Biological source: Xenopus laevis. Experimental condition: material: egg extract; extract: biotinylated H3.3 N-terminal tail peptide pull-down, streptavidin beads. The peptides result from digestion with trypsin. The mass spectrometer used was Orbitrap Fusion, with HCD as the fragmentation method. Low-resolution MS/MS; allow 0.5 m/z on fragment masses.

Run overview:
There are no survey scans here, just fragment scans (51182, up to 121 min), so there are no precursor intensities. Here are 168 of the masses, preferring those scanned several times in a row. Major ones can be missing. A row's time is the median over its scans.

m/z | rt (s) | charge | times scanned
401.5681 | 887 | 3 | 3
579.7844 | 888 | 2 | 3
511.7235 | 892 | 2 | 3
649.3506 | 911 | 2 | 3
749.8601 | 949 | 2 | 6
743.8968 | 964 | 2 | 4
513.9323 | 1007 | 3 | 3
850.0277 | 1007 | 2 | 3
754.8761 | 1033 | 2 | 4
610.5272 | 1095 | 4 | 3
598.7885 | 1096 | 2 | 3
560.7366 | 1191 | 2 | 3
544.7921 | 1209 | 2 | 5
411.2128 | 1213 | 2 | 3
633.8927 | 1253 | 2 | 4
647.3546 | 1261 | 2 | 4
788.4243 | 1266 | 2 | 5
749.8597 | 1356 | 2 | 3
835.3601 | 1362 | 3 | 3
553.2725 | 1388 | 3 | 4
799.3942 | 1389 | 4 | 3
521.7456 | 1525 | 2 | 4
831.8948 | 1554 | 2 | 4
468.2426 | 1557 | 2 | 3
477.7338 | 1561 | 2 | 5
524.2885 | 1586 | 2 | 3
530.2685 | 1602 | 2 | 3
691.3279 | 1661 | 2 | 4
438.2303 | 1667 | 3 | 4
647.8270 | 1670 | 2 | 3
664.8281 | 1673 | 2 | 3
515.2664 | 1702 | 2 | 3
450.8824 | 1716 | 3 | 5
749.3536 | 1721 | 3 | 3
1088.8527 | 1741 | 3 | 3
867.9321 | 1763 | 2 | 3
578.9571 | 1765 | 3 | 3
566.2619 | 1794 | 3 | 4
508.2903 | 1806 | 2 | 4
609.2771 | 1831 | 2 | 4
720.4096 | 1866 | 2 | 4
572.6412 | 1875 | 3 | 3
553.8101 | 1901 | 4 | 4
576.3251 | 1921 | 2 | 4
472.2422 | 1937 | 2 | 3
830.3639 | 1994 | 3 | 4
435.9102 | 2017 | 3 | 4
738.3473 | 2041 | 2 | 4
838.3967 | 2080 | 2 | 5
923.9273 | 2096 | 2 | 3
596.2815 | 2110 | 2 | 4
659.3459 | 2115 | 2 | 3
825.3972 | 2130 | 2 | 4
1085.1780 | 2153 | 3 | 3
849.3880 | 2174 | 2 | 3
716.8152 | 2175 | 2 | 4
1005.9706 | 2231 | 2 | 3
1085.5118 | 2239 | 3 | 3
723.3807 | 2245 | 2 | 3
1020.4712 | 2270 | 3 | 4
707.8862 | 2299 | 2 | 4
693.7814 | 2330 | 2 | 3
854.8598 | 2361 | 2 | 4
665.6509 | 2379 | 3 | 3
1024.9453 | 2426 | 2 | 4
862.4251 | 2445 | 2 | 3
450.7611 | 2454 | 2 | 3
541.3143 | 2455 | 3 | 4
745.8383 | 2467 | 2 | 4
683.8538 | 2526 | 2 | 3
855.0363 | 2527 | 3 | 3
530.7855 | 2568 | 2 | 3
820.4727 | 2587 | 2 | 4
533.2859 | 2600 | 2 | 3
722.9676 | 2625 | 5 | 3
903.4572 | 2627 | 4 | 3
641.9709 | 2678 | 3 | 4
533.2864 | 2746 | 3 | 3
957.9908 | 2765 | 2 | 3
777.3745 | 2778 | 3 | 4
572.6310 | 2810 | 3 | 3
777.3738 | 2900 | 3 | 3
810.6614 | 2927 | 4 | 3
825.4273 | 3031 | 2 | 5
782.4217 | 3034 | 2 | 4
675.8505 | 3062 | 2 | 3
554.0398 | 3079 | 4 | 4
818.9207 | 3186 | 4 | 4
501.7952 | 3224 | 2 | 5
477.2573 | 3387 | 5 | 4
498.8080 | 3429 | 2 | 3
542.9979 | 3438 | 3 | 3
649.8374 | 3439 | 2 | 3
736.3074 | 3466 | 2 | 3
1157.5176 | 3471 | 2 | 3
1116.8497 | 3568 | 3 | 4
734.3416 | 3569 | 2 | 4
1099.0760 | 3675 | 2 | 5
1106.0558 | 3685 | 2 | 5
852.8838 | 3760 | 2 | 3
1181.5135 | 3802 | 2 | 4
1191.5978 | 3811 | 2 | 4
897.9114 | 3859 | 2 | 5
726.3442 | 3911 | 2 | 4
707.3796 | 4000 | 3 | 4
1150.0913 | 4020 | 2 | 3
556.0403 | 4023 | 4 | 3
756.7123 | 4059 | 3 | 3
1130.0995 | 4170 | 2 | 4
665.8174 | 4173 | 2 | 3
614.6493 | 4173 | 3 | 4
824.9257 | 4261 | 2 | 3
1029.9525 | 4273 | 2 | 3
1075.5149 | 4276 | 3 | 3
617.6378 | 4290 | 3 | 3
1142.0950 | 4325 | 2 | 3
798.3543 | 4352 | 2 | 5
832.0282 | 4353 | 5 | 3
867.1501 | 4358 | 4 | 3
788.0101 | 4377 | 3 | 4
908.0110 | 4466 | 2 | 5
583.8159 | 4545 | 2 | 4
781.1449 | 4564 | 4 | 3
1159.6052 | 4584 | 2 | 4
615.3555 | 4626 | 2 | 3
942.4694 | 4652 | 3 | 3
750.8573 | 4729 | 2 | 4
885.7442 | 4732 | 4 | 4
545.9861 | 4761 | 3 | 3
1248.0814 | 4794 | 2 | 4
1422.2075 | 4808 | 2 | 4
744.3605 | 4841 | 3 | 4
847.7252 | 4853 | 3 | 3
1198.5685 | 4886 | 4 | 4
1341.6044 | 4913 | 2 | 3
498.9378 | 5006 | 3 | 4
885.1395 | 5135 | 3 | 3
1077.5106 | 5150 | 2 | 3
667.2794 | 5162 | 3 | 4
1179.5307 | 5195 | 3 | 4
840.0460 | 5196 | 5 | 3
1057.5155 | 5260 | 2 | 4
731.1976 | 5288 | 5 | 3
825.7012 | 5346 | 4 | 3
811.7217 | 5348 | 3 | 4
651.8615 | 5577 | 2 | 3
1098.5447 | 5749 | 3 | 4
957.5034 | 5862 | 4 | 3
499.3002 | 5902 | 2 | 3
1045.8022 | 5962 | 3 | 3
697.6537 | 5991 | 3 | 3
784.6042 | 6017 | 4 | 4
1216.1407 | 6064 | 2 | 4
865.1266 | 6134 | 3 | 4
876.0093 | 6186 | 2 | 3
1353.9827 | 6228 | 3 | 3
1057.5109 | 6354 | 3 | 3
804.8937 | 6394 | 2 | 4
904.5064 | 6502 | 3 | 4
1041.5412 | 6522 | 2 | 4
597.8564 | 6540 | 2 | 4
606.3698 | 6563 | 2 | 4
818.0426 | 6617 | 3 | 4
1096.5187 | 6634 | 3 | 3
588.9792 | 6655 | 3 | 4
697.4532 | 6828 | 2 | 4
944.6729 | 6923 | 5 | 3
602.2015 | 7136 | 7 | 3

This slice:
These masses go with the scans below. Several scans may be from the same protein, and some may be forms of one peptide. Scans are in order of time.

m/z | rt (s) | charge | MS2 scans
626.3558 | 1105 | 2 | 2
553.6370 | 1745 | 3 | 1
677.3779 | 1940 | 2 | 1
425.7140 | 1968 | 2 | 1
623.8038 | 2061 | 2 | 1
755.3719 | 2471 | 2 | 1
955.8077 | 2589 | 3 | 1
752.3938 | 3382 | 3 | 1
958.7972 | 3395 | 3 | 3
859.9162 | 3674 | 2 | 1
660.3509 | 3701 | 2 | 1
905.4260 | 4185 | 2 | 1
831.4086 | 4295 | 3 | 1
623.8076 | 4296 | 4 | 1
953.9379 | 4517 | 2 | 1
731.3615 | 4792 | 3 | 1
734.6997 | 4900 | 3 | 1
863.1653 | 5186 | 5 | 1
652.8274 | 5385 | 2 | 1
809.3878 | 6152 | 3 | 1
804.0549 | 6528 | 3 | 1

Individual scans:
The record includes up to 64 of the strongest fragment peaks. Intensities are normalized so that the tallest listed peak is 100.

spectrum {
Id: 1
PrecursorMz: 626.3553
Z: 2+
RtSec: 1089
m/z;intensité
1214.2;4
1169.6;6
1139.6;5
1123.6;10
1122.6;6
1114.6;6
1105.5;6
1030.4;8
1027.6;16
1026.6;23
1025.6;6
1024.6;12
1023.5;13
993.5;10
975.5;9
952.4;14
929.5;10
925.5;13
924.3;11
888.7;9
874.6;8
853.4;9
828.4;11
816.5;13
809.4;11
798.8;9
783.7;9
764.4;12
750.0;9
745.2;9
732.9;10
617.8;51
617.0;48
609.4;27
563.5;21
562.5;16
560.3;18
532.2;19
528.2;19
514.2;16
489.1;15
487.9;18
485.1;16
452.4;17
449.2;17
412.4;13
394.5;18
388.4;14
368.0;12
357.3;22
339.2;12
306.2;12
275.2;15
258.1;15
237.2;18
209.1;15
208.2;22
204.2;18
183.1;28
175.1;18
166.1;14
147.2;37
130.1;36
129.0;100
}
Sequence: QPPLQQATLAGK, probability 0.99
Source protein: Nuclear pore complex protein Nup98-Nup96 (nup98l.L, A0A8J1MAR3)
Fragment matches: 147.2 is y1 +K, 204.2 is y2 +G, 275.2 is y3 +A, 388.4 is y4 +L, 560.3 is y6 +AT, 816.5 is y8 +QQ, 929.5 is y9 +L, 1026.6 is y10 +P, 514.2 is y10^2, 1123.6 is y11 +P, 562.5 is y11^2, 1105.5 is b11, 129.0 is y1-H2O, 258.1 is y3-NH3, 208.2 is b2-H2O, 306.2 is b3-NH3, 617.8 is parent-H2O^2, 1027.6 is y10 isotope

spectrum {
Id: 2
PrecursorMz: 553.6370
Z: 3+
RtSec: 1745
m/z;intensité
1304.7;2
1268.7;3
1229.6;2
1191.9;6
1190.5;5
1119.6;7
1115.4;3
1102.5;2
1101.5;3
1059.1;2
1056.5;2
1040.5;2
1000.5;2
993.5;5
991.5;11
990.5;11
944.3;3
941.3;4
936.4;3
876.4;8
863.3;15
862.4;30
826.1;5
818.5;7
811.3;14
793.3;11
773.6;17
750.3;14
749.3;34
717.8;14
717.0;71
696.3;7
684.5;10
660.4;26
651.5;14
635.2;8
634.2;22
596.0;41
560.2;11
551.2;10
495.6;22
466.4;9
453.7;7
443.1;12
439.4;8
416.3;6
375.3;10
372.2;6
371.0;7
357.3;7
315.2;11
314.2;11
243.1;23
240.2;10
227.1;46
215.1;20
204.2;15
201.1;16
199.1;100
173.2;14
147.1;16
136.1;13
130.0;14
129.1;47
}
Sequence: IILEAEKIDGGSTQGK, probability 0.99
Source protein: GTP-binding protein Rheb (rheb.S, A0A1L8FQH6)
Fragment matches: 147.1 is y1 +K, 204.2 is y2 +G, 634.2 is y7, 749.3 is y8 +D, 375.3 is y8^2, 862.4 is y9 +I, 990.5 is y10 +K, 495.6 is y10^2, 1119.6 is y11 +E, 1190.5 is y12 +A, 596.0 is y12^2, 660.4 is y13^2 +E, 717.0 is y14^2 +L, 773.6 is y15^2 +I, 227.1 is b2 +II, 129.1 is y1-H2O, 314.2 is y3-H2O, 1101.5 is y11-H2O, 551.2 is y11-H2O^2, 199.1 is a2, 560.2 is y11^2 or y6-NH3, 635.2 is y7 isotope, 750.3 is y8 isotope, 863.3 is y9 isotope

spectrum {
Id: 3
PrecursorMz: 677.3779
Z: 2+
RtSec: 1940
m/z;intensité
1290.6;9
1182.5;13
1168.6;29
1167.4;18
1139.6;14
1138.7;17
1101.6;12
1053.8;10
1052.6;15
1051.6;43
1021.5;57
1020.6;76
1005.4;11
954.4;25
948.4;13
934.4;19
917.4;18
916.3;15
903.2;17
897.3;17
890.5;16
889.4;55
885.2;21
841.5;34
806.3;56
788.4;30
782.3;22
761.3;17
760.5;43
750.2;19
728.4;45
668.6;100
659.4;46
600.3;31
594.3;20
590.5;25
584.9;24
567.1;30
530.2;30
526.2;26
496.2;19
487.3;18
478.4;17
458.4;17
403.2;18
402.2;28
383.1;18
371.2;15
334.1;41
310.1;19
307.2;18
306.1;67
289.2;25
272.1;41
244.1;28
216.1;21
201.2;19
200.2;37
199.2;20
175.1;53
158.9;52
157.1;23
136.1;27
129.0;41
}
Sequence: QSSPLIQQTVPR, probability 0.99
Source protein: Kinesin 13B (kif13b.L, B9UR70)
Fragment matches: 175.1 is y1 +R, 272.1 is y2 +P, 371.2 is y3 +V, 600.3 is y5 +QT, 728.4 is y6 +Q, 841.5 is y7 +I, 954.4 is y8 +L, 1051.6 is y9 +P, 1138.7 is y10 +S, 216.1 is b2 +QS, 157.1 is y1-H2O, 199.2 is b2-NH3, 383.1 is b4-NH3, 496.2 is b5-NH3, 668.6 is parent-H2O^2, 1052.6 is y9 isotope, 1139.6 is y10 isotope

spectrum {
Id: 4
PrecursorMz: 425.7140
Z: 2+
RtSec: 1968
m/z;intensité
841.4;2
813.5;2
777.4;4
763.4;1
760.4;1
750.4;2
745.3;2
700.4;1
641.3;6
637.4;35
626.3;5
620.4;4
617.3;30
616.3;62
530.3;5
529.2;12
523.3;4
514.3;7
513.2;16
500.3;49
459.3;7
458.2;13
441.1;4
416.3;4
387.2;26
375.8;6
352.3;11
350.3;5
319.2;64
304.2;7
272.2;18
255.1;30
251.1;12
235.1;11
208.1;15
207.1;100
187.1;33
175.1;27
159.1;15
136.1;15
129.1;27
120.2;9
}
Sequence: SFSAWPR, probability 0.99
Source protein: Baculoviral IAP repeat-containing protein 7-A (birc7-a, Q8JHV9)
Fragment matches: 175.1 is y1 +R, 272.2 is y2 +P, 458.2 is y3 +W, 529.2 is y4 +A, 616.3 is y5 +S, 235.1 is b2 +SF, 255.1 is y2-NH3, 441.1 is y3-NH3, 745.3 is y6-H2O, 304.2 is b3-H2O, 207.1 is a2, 120.2 is imm(F), 159.1 is imm(W), 530.3 is y4 isotope, 617.3 is y5 isotope

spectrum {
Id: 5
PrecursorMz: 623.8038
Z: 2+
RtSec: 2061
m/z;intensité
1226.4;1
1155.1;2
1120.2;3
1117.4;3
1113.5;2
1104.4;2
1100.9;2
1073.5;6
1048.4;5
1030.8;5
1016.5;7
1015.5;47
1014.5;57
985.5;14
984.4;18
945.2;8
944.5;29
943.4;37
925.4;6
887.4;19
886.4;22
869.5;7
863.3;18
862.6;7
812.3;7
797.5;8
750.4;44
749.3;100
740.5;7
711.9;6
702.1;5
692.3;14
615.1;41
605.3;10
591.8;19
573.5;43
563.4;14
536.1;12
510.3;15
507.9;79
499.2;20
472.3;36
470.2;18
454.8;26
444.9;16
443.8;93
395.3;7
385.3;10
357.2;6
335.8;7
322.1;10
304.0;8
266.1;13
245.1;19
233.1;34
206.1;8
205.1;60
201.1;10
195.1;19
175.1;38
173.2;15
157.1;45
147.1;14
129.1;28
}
Sequence: TMAGHGEQLFR, probability 0.99
Source protein: Baculoviral IAP repeat-containing protein 7-A (birc7-a, Q8JHV9)
Fragment matches: 175.1 is y1 +R, 322.1 is y2 +F, 563.4 is y4 +QL, 692.3 is y5 +E, 749.3 is y6 +G, 886.4 is y7 +H, 443.8 is y7^2, 943.4 is y8 +G, 472.3 is y8^2, 1014.5 is y9 +A, 507.9 is y9^2, 573.5 is y10^2 +M, 233.1 is b2 +TM, 304.0 is b3 +A, 812.3 is b8, 157.1 is y1-H2O, 869.5 is y7-NH3, 205.1 is a2, 615.1 is parent-H2O^2, 750.4 is y6 isotope, 1015.5 is y9 isotope

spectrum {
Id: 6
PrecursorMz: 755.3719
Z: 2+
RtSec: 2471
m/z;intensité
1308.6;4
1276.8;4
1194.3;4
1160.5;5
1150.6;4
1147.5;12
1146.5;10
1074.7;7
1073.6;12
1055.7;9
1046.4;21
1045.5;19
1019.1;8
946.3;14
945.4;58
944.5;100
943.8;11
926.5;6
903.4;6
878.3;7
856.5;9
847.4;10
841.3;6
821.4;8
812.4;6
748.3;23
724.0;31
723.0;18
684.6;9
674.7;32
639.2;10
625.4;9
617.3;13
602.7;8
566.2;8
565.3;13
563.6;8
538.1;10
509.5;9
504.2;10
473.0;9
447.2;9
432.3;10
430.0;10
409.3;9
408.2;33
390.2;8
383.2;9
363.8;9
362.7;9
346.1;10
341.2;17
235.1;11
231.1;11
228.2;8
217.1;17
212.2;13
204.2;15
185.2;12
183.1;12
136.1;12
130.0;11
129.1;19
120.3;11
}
Sequence: FSETTPVMINNTR, probability 0.99
Source protein: Zinc finger protein 638 isoform X1 (znf638.S, A0A8J1M0N6)
Fragment matches: 390.2 is y3 +NTR, 504.2 is y4 +N, 617.3 is y5 +I, 748.3 is y6 +M, 847.4 is y7 +V, 944.5 is y8 +P, 1045.5 is y9 +T, 1146.5 is y10 +T, 235.1 is b2 +FS, 566.2 is b5 +ETT, 926.5 is y8-H2O, 217.1 is b2-H2O, 346.1 is b3-H2O, 447.2 is b4-H2O, 945.4 is y8 isotope

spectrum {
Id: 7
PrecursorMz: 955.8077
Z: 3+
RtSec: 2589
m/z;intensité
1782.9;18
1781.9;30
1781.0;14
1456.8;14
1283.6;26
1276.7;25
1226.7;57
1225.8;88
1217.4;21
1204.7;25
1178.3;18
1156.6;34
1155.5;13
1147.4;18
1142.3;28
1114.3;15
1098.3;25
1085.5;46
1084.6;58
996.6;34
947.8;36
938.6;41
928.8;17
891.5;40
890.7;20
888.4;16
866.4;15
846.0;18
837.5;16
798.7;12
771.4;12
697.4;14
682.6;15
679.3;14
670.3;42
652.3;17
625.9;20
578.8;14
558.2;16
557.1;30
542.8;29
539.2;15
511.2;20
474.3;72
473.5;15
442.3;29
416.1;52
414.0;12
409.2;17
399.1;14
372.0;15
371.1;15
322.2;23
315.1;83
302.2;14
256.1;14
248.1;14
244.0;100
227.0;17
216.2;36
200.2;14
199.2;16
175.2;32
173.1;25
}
Sequence: NEATPASADDIPVETAQAPVNTAKPETK, probability 0.90
Source protein: Zinc finger protein 638 isoform X1 (znf638.S, A0A8J1M0N6)
Fragment matches: 248.1 is y2 +TK, 474.3 is y4 +PE, 888.4 is y8, 1084.6 is y10 +PV, 542.8 is y10^2, 1155.5 is y11 +A, 1283.6 is y12 +Q, 1781.0 is y17, 947.8 is y18^2 +I, 670.3 is y19^3 +D, 1098.3 is y21^2 +AD, 1225.8 is y24^2 +PAS, 244.0 is b2 +NE, 315.1 is b3 +A, 416.1 is b4 +T, 1781.9 is b18, 938.6 is y18-H2O^2, 227.0 is b2-NH3, 399.1 is b4-NH3, 216.2 is a2, 1782.9 is b18 isotope

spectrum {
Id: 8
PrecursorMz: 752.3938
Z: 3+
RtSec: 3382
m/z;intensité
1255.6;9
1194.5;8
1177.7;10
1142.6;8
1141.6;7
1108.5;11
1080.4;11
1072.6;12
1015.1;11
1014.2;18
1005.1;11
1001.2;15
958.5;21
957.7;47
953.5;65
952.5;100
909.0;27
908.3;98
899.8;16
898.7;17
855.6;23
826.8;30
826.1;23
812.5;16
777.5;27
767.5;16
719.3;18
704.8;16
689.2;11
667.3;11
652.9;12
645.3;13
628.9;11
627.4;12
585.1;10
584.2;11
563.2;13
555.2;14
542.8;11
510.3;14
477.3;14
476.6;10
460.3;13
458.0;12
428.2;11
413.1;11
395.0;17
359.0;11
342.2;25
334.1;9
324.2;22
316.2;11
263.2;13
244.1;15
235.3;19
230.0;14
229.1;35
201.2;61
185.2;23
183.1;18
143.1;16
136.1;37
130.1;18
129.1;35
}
Sequence: EVIVYVDDQNKPPLGEGLNR, probability 0.99
Source protein: Nuclear pore complex protein Nup98-Nup96 (nup98l.L, A0A8J1MAR3)
Fragment matches: 645.3 is y6, 855.6 is y8 +PL, 428.2 is y8^2, 952.5 is y9 +P, 1194.5 is y11 +NK, 719.3 is y13^2 +DQ, 826.8 is y15^2 +VD, 908.3 is y16^2 +Y, 957.7 is y17^2 +V, 1014.2 is y18^2 +I, 229.1 is b2 +EV, 342.2 is b3 +I, 627.4 is y6-H2O, 324.2 is b3-H2O, 201.2 is a2, 136.1 is imm(Y), 953.5 is y9 isotope

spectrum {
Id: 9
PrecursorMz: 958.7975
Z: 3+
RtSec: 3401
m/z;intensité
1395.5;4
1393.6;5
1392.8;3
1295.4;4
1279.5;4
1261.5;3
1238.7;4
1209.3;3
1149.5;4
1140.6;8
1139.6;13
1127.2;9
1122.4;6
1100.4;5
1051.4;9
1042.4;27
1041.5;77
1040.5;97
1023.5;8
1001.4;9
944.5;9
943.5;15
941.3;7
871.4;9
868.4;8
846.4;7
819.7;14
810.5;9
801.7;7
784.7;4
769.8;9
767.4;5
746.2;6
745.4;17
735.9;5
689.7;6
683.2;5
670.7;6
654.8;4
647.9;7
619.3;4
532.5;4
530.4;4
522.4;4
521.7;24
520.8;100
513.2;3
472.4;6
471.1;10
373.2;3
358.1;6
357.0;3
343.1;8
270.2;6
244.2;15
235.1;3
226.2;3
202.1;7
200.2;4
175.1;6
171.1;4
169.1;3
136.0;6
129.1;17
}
Sequence: NSSSLFAQESKDVNEVVPPTPETQDR, probability 0.90
Source protein: Nuclear pore complex protein Nup98-Nup96 (nup98l.L, A0A8J1MAR3)
Fragment matches: 175.1 is y1 +R, 745.4 is y6, 373.2 is y6^2, 846.4 is y7 +T, 943.5 is y8 +P, 1040.5 is y9 +P, 520.8 is y9^2, 1139.6 is y10 +V, 1238.7 is y11 +V, 202.1 is b2 +NS, 1051.4 is b10, 647.9 is b12^2 +KD, 1393.6 is b13 +V, 868.4 is b16^2 +NEV, 358.1 is b4-H2O, 619.3 is b6-NH3, 1023.5 is y9-NH3 or a10, 746.2 is y6 isotope, 944.5 is y8 isotope, 1041.5 is y9 isotope, 1140.6 is y10 isotope

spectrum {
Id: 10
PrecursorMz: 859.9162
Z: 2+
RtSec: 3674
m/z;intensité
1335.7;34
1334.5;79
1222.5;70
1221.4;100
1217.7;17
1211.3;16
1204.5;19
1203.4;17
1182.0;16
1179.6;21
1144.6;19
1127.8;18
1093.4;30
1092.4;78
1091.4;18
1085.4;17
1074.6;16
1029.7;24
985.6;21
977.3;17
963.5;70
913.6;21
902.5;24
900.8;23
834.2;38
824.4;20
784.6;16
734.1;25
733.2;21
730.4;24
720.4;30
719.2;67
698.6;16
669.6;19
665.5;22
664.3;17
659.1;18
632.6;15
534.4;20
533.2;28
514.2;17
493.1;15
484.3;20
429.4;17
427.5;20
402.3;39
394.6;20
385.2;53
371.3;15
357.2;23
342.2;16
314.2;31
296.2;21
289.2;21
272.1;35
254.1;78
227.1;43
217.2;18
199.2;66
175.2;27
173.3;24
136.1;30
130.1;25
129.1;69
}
Sequence: ASLLLEEEDGEMINR, probability 0.99
Source protein: Nuclear pore complex protein Nup98-Nup96 (nup98l.L, A0A8J1MAR3)
Fragment matches: 175.2 is y1 +R, 289.2 is y2 +N, 402.3 is y3 +I, 533.2 is y4 +M, 719.2 is y6 +GE, 834.2 is y7 +D, 963.5 is y8 +E, 1092.4 is y9 +E, 1221.4 is y10 +E, 1334.5 is y11 +L, 824.4 is y14^2 +SLL, 272.1 is b3 +ASL, 385.2 is b4 +L, 1203.4 is y10-H2O, 1204.5 is y10-NH3, 254.1 is b3-H2O, 357.2 is a4, 720.4 is y6 isotope, 1093.4 is y9 isotope, 1222.5 is y10 isotope, 1335.7 is y11 isotope

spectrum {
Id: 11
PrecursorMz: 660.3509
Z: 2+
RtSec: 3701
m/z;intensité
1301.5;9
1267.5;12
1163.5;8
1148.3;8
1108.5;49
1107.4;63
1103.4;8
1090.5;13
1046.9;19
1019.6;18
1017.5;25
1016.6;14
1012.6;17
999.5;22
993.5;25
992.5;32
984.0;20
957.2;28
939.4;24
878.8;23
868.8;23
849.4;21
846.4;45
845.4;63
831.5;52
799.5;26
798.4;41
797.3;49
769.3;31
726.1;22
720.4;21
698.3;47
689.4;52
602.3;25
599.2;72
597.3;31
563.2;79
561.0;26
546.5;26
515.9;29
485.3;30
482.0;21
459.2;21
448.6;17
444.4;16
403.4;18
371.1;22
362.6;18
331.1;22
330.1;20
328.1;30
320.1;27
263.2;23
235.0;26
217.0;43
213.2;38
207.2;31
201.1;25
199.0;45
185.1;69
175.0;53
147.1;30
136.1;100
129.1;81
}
Sequence: LVDFGVSAQLDR, probability 0.95
Source protein: non-specific serine/threonine protein kinase (tnik.S, A0A8J1KVM4)
Fragment matches: 175.0 is y1 +R, 602.3 is y5, 689.4 is y6 +S, 845.4 is y8 +GV, 992.5 is y9 +F, 1107.4 is y10 +D, 213.2 is b2 +LV, 328.1 is b3 +D, 1090.5 is y10-NH3, 1012.6 is b10-H2O, 185.1 is a2, 993.5 is y9 isotope, 1108.5 is y10 isotope

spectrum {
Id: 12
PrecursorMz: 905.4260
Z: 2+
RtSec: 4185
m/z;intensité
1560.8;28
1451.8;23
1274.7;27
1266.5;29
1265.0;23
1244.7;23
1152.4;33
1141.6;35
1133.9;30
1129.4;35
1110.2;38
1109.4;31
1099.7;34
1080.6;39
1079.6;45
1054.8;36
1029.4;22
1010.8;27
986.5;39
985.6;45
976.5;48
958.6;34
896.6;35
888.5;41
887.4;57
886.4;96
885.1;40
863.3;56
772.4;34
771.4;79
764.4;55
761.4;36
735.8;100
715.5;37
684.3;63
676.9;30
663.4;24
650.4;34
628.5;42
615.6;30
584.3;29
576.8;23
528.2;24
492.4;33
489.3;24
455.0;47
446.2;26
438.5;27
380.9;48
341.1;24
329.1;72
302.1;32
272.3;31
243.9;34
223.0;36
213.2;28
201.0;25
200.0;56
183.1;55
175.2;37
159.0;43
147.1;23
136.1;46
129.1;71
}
Sequence: SVDENGECIVNGFTIGR, probability 0.99
Source protein: Nuclear pore complex protein Nup98-Nup96 (nup98l.L, A0A8J1MAR3)
Fragment matches: 175.2 is y1 +R, 446.2 is y4 +TIG, 650.4 is y6 +GF, 764.4 is y7 +N, 863.3 is y8 +V, 976.5 is y9 +I, 489.3 is y9^2, 1079.6 is y10 +C, 302.1 is b3 +SVD, 528.2 is b5-NH3, 584.3 is b6-H2O, 1029.4 is b10-NH3, 1560.8 is b15-H2O, 159.0 is a2, 896.6 is parent-H2O^2, 1080.6 is y10 isotope

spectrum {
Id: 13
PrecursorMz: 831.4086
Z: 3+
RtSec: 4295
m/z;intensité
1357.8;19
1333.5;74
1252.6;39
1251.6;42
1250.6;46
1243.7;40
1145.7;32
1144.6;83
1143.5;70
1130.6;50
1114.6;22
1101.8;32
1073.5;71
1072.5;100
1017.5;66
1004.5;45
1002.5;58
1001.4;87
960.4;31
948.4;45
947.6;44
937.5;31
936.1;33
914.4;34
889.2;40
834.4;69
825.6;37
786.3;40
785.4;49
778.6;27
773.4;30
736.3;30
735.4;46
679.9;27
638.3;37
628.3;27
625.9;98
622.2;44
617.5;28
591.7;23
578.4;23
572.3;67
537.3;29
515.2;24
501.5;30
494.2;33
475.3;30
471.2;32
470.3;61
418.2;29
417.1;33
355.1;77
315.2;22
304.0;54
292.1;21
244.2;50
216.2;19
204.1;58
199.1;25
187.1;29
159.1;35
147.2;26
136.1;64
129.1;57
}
Sequence: AGYSDKIVIGMDVAASEFYRDGK, probability 0.99
Source protein: a variant or close relative of Alpha-enolase (eno1, P08734)
Fragment matches: 147.2 is y1 +K, 204.1 is y2 +G, 475.3 is y4 +RD, 638.3 is y5 +Y, 785.4 is y6 +F, 914.4 is y7 +E, 1001.4 is y8 +S, 501.5 is y8^2, 1072.5 is y9 +A, 1143.5 is y10 +A, 572.3 is y10^2, 1357.8 is y12 +DV, 773.4 is y14^2 +GM, 936.1 is y17^2 +IVI, 129.1 is b2 +AG, 292.1 is b3 +Y, 494.2 is b5 +SD, 622.2 is b6 +K, 735.4 is b7 +I, 834.4 is b8 +V, 947.6 is b9 +I, 1004.5 is b10 +G, 1250.6 is b12 +MD, 625.9 is b12^2, 187.1 is y2-NH3, 825.6 is parent-H2O^3, 136.1 is imm(Y), 1002.5 is y8 isotope, 1073.5 is y9 isotope, 1251.6 is b12 isotope

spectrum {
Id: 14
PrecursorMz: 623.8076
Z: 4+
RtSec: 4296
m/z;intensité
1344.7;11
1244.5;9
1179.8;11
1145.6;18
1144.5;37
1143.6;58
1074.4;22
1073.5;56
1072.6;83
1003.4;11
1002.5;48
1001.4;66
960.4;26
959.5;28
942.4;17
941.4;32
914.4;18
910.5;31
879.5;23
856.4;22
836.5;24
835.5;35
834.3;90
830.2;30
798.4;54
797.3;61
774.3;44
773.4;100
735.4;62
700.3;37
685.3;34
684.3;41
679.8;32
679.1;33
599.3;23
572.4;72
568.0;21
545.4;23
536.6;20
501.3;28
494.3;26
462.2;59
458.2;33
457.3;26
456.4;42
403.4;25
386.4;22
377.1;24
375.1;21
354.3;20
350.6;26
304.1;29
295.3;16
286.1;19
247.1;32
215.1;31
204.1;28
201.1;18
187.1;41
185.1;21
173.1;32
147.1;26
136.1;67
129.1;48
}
Same neutral mass as scan 13, at another charge and at about the same time. The peaks in common include scan 13's y2, y7, y8, y8^2, y9, y10, y10^2 and y14^2.
Sequence: AGYSDKIVIGMDVAASEFYRDGK, probability 0.99
Source protein: a variant or close relative of Alpha-enolase (eno1, P08734)
Fragment matches: 147.1 is y1 +K, 204.1 is y2 +G, 914.4 is y7, 1001.4 is y8 +S, 501.3 is y8^2, 1072.6 is y9 +A, 1143.6 is y10 +A, 572.4 is y10^2, 679.1 is y12^2 +DV, 773.4 is y14^2 +GM, 830.2 is y15^2 +I, 879.5 is y16^2 +V, 129.1 is b2 +AG, 494.3 is b5 +YSD, 735.4 is b7 +KI, 834.3 is b8 +V, 136.1 is imm(Y), 835.5 is b8 isotope, 1002.5 is y8 isotope, 1073.5 is y9 isotope, 1144.5 is y10 isotope

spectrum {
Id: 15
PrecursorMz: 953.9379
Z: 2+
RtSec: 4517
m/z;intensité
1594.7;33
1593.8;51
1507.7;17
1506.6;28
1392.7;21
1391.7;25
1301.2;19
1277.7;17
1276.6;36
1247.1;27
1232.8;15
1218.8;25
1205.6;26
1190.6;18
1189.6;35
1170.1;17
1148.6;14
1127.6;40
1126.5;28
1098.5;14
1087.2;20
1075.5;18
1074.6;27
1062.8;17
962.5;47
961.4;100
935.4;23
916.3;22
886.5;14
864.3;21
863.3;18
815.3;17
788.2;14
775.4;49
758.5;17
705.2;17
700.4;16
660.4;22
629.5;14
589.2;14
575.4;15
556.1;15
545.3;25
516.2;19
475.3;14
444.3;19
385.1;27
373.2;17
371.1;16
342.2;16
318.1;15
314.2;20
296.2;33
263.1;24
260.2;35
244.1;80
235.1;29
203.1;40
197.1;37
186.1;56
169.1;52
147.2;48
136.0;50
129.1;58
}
Sequence: GAGQSDDSDIWDDTALIK, probability 0.99
Source protein: LOC398438 protein (LOC398438, Q7ZXB0)
Fragment matches: 147.2 is y1 +K, 260.2 is y2 +I, 444.3 is y4 +AL, 545.3 is y5 +T, 660.4 is y6 +D, 775.4 is y7 +D, 961.4 is y8 +W, 1074.6 is y9 +I, 1189.6 is y10 +D, 1276.6 is y11 +S, 1391.7 is y12 +D, 1506.6 is y13 +D, 1593.8 is y14 +S, 129.1 is b2 +GA, 186.1 is b3 +G, 314.2 is b4 +Q, 516.2 is b6 +SD, 758.5 is y7-NH3, 296.2 is b4-H2O, 815.3 is b9-H2O, 373.2 is a5 or y3, 962.5 is y8 isotope, 1075.5 is y9 isotope, 1190.6 is y10 isotope, 1277.7 is y11 isotope, 1392.7 is y12 isotope, 1507.7 is y13 isotope, 1594.7 is y14 isotope

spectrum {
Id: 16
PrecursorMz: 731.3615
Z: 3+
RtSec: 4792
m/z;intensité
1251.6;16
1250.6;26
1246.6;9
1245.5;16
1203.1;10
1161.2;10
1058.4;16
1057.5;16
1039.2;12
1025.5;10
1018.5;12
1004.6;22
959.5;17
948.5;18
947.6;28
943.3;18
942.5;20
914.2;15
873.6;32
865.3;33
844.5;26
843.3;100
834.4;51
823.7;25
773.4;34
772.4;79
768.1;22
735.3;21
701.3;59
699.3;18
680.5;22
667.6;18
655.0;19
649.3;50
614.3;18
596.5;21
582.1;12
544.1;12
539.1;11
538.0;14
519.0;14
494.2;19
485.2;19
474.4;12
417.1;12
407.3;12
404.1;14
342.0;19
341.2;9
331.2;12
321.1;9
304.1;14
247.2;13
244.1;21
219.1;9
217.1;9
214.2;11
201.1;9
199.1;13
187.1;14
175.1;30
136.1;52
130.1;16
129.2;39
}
Compared with scan 14, the neutral mass is about 300.14 Da lighter. The peaks in common include scan 14's b2, b5, b7 and b8. Shifted by that mass: scan 14's y7 to 614.3 (y4 here), y8 to 701.3 (y5 here), y9 to 772.4 (y6 here), y10 to 843.3 (y7 here).
Sequence: AGYSDKIVIGMDVAASEFYR, probability 0.99
Source protein: a variant or close relative of Alpha-enolase (eno1, P08734)
Fragment matches: 175.1 is y1 +R, 485.2 is y3 +FY, 614.3 is y4 +E, 701.3 is y5 +S, 772.4 is y6 +A, 843.3 is y7 +A, 942.5 is y8 +V, 1057.5 is y9 +D, 1245.5 is y11 +GM, 129.2 is b2 +AG, 494.2 is b5 +YSD, 735.3 is b7 +KI, 834.4 is b8 +V, 947.6 is b9 +I, 474.4 is b9^2, 1004.6 is b10 +G, 1250.6 is b12 +MD, 136.1 is imm(Y), 773.4 is y6 isotope, 948.5 is b9 isotope, 1246.6 is y11 isotope, 1251.6 is b12 isotope

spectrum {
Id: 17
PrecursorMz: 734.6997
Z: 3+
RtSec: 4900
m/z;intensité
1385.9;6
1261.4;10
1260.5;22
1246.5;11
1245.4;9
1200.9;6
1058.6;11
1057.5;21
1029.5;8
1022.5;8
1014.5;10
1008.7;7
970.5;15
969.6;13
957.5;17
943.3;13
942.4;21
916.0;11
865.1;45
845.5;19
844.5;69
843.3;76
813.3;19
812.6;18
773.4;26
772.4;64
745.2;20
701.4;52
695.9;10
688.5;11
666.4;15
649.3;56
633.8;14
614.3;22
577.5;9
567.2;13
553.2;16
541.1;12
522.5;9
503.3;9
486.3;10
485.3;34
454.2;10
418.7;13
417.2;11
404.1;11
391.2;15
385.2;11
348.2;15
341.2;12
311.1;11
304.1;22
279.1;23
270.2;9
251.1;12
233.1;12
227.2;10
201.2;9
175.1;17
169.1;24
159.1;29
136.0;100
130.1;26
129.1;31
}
Sequence: AGYPDKIVIGMDVAASEFYR, probability 0.99
Source protein: Alpha-enolase (eno1, P08734)
Fragment matches: 175.1 is y1 +R, 485.3 is y3 +FY, 614.3 is y4 +E, 701.4 is y5 +S, 772.4 is y6 +A, 843.3 is y7 +A, 942.4 is y8 +V, 1057.5 is y9 +D, 1245.4 is y11 +GM, 567.2 is y15^3, 129.1 is b2 +AG, 745.2 is b7, 957.5 is b9 +VI, 1260.5 is b12 +GMD, 1014.5 is b10 or b19^2, 136.0 is imm(Y), 486.3 is y3 isotope, 773.4 is y6 isotope, 943.3 is y8 isotope, 1058.6 is y9 isotope, 1261.4 is b12 isotope

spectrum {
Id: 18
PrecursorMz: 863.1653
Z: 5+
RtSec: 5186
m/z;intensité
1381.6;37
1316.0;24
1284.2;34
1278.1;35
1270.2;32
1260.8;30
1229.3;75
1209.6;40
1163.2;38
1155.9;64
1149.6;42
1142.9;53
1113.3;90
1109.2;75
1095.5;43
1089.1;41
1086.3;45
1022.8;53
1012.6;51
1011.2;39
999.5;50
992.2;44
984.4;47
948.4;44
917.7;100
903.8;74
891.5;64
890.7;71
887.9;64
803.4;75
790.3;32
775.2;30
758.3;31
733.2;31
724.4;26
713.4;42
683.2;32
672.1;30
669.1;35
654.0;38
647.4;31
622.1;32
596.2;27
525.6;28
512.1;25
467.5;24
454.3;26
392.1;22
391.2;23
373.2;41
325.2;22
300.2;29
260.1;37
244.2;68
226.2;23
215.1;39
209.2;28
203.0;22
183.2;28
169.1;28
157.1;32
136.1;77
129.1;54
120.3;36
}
Sequence: unknown

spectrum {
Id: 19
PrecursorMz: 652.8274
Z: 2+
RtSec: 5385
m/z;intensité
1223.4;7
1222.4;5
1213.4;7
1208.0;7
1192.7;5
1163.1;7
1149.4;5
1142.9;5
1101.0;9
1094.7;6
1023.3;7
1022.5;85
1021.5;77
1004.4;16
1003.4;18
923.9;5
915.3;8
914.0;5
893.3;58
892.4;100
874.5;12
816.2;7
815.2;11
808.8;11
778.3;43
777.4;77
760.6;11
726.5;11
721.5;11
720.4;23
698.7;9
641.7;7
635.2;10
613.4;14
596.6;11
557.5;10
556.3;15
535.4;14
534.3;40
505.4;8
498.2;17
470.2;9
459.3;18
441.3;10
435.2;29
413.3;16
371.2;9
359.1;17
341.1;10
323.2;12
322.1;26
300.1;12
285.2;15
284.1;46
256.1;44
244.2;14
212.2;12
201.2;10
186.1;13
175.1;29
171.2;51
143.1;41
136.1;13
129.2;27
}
Sequence: [Acetyl]-AGLEDGGEVLFR, probability 0.99
Source protein: LOC398438 protein (LOC398438, Q7ZXB0)
Fragment matches: 175.1 is y1 +R, 322.1 is y2 +F, 435.2 is y3 +L, 534.3 is y4 +V, 720.4 is y6 +GE, 777.4 is y7 +G, 892.4 is y8 +D, 1021.5 is y9 +E, 596.6 is y11^2 +GL, 171.2 is b2 +[Acetyl]-AG, 284.1 is b3 +L, 413.3 is b4 +E, 874.5 is y8-H2O, 143.1 is a2, 256.1 is a3, 535.4 is y4 isotope, 721.5 is y6 isotope, 778.3 is y7 isotope, 893.3 is y8 isotope

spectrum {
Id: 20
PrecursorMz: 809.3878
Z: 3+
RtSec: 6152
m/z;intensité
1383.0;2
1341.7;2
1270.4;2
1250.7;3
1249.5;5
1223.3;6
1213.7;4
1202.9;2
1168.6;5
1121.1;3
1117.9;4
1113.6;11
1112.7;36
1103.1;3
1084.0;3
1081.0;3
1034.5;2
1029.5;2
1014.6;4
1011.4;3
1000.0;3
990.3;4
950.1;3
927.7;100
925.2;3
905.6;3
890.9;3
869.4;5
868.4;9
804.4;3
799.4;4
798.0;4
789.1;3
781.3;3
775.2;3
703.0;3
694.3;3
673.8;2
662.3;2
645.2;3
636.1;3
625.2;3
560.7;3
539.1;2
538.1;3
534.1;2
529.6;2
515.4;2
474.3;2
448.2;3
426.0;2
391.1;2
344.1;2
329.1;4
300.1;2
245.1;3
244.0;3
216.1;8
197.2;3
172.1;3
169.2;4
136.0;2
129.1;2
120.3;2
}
Sequence: SQLFDALDDDEPVLSSGVFM[Oxidation]PK, probability 0.90
Source protein: Nuclear pore complex protein Nup98-Nup96 (nup98l.L, A0A8J1MAR3)
Fragment matches: 244.0 is y2 +PK, 538.1 is y4 +FM[Oxidation], 694.3 is y6 +GV, 781.3 is y7 +S, 868.4 is y8 +S, 216.1 is b2 +SQ, 329.1 is b3 +L, 662.3 is b6 +FDA, 775.2 is b7 +L, 1249.5 is b11, 625.2 is b11^2, 673.8 is b12^2 +P, 129.1 is y1-H2O, 869.4 is y8 isotope, 1250.7 is b11 isotope

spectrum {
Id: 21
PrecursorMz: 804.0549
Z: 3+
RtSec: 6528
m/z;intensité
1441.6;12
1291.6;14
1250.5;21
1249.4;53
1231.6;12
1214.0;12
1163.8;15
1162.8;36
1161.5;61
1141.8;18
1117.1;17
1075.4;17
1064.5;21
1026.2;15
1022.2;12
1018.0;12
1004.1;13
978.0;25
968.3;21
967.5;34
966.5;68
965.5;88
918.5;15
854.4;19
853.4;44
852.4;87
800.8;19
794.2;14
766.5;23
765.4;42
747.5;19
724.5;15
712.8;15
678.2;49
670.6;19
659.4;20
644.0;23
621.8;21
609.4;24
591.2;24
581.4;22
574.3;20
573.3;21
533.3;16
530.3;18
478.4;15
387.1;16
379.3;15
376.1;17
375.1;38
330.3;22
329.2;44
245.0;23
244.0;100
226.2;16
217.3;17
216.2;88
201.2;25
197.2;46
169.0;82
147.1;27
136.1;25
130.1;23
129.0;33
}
Compared with scan 20, this peptide measures about 16.00 Da lighter. Recurring here: that scan's b2, b3, b11 and y2. Shifted by that mass: that scan's y6 to 678.2, y7 to 765.4, y8 to 852.4.
Sequence: SQLFDALDDDEPVLSSGVFMPK, probability 0.99
Source protein: Nuclear pore complex protein Nup98-Nup96 (nup98l.L, A0A8J1MAR3)
Fragment matches: 147.1 is y1 +K, 244.0 is y2 +P, 375.1 is y3 +M, 678.2 is y6 +GVF, 765.4 is y7 +S, 852.4 is y8 +S, 965.5 is y9 +L, 1064.5 is y10 +V, 1161.5 is y11 +P, 581.4 is y11^2, 968.3 is y18^2, 216.2 is b2 +SQ, 329.2 is b3 +L, 591.2 is b5 +FD, 1249.4 is b11, 129.0 is y1-H2O, 226.2 is y2-H2O, 573.3 is b5-H2O, 747.5 is a7 or y7-H2O, 766.5 is y7 isotope, 853.4 is y8 isotope, 966.5 is y9 isotope, 1250.5 is b11 isotope

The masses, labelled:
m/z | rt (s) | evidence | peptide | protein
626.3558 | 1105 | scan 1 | QPPLQQATLAGK | nup98l.L
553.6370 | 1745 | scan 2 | IILEAEKIDGGSTQGK | rheb.S
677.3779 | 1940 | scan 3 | QSSPLIQQTVPR | kif13b.L
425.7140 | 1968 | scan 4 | SFSAWPR | birc7-a
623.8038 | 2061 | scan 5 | TMAGHGEQLFR | birc7-a
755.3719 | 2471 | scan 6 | FSETTPVMINNTR | znf638.S
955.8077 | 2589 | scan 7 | NEATPASADDIPVETAQAPVNTAKPETK | znf638.S
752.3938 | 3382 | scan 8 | EVIVYVDDQNKPPLGEGLNR | nup98l.L
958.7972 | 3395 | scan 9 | NSSSLFAQESKDVNEVVPPTPETQDR | nup98l.L
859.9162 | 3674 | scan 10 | ASLLLEEEDGEMINR | nup98l.L
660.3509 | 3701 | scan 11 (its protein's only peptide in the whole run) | LVDFGVSAQLDR | tnik.S (rests on one peptide)
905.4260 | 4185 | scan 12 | SVDENGECIVNGFTIGR | nup98l.L
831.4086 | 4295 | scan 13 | AGYSDKIVIGMDVAASEFYRDGK | a variant or close relative of eno1
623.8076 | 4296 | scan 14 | AGYSDKIVIGMDVAASEFYRDGK | a variant or close relative of eno1
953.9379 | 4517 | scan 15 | GAGQSDDSDIWDDTALIK | LOC398438 protein (Q7ZXB0)
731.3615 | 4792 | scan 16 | AGYSDKIVIGMDVAASEFYR | a variant or close relative of eno1
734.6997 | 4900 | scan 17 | AGYPDKIVIGMDVAASEFYR | eno1
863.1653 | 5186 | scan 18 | unknown | -
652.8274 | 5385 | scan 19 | [Acetyl]-AGLEDGGEVLFR | LOC398438 protein (Q7ZXB0)
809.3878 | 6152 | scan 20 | SQLFDALDDDEPVLSSGVFM[Oxidation]PK | nup98l.L
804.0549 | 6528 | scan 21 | SQLFDALDDDEPVLSSGVFMPK | nup98l.L

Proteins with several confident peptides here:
- Scans 1, 8, 9, 10, 12, 20 and 21: 6 peptides of Nuclear pore complex protein Nup98-Nup96 (nup98l.L, A0A8J1MAR3). These scans cover residues 575-596, 609-634, 738-754, 783-802, 899-910 and 980-994 of its 1793 residues.
- Scans 4 and 5: 2 peptides of Baculoviral IAP repeat-containing protein 7-A (birc7-a, Q8JHV9). These scans cover residues 18-28 and 46-52 of its 401 residues.
- Scans 6 and 7: 2 peptides of Zinc finger protein 638 isoform X1 (znf638.S, A0A8J1M0N6). These scans cover residues 928-940 and 955-982 of its 2444 residues.
- Scans 13, 14, 16 and 17: 3 peptides of Alpha-enolase (eno1, P08734) or of its close relatives.
- Scans 15 and 19: 2 peptides of LOC398438 protein (LOC398438, Q7ZXB0). These scans cover residues 10-21 and 23-40 of its 290 residues.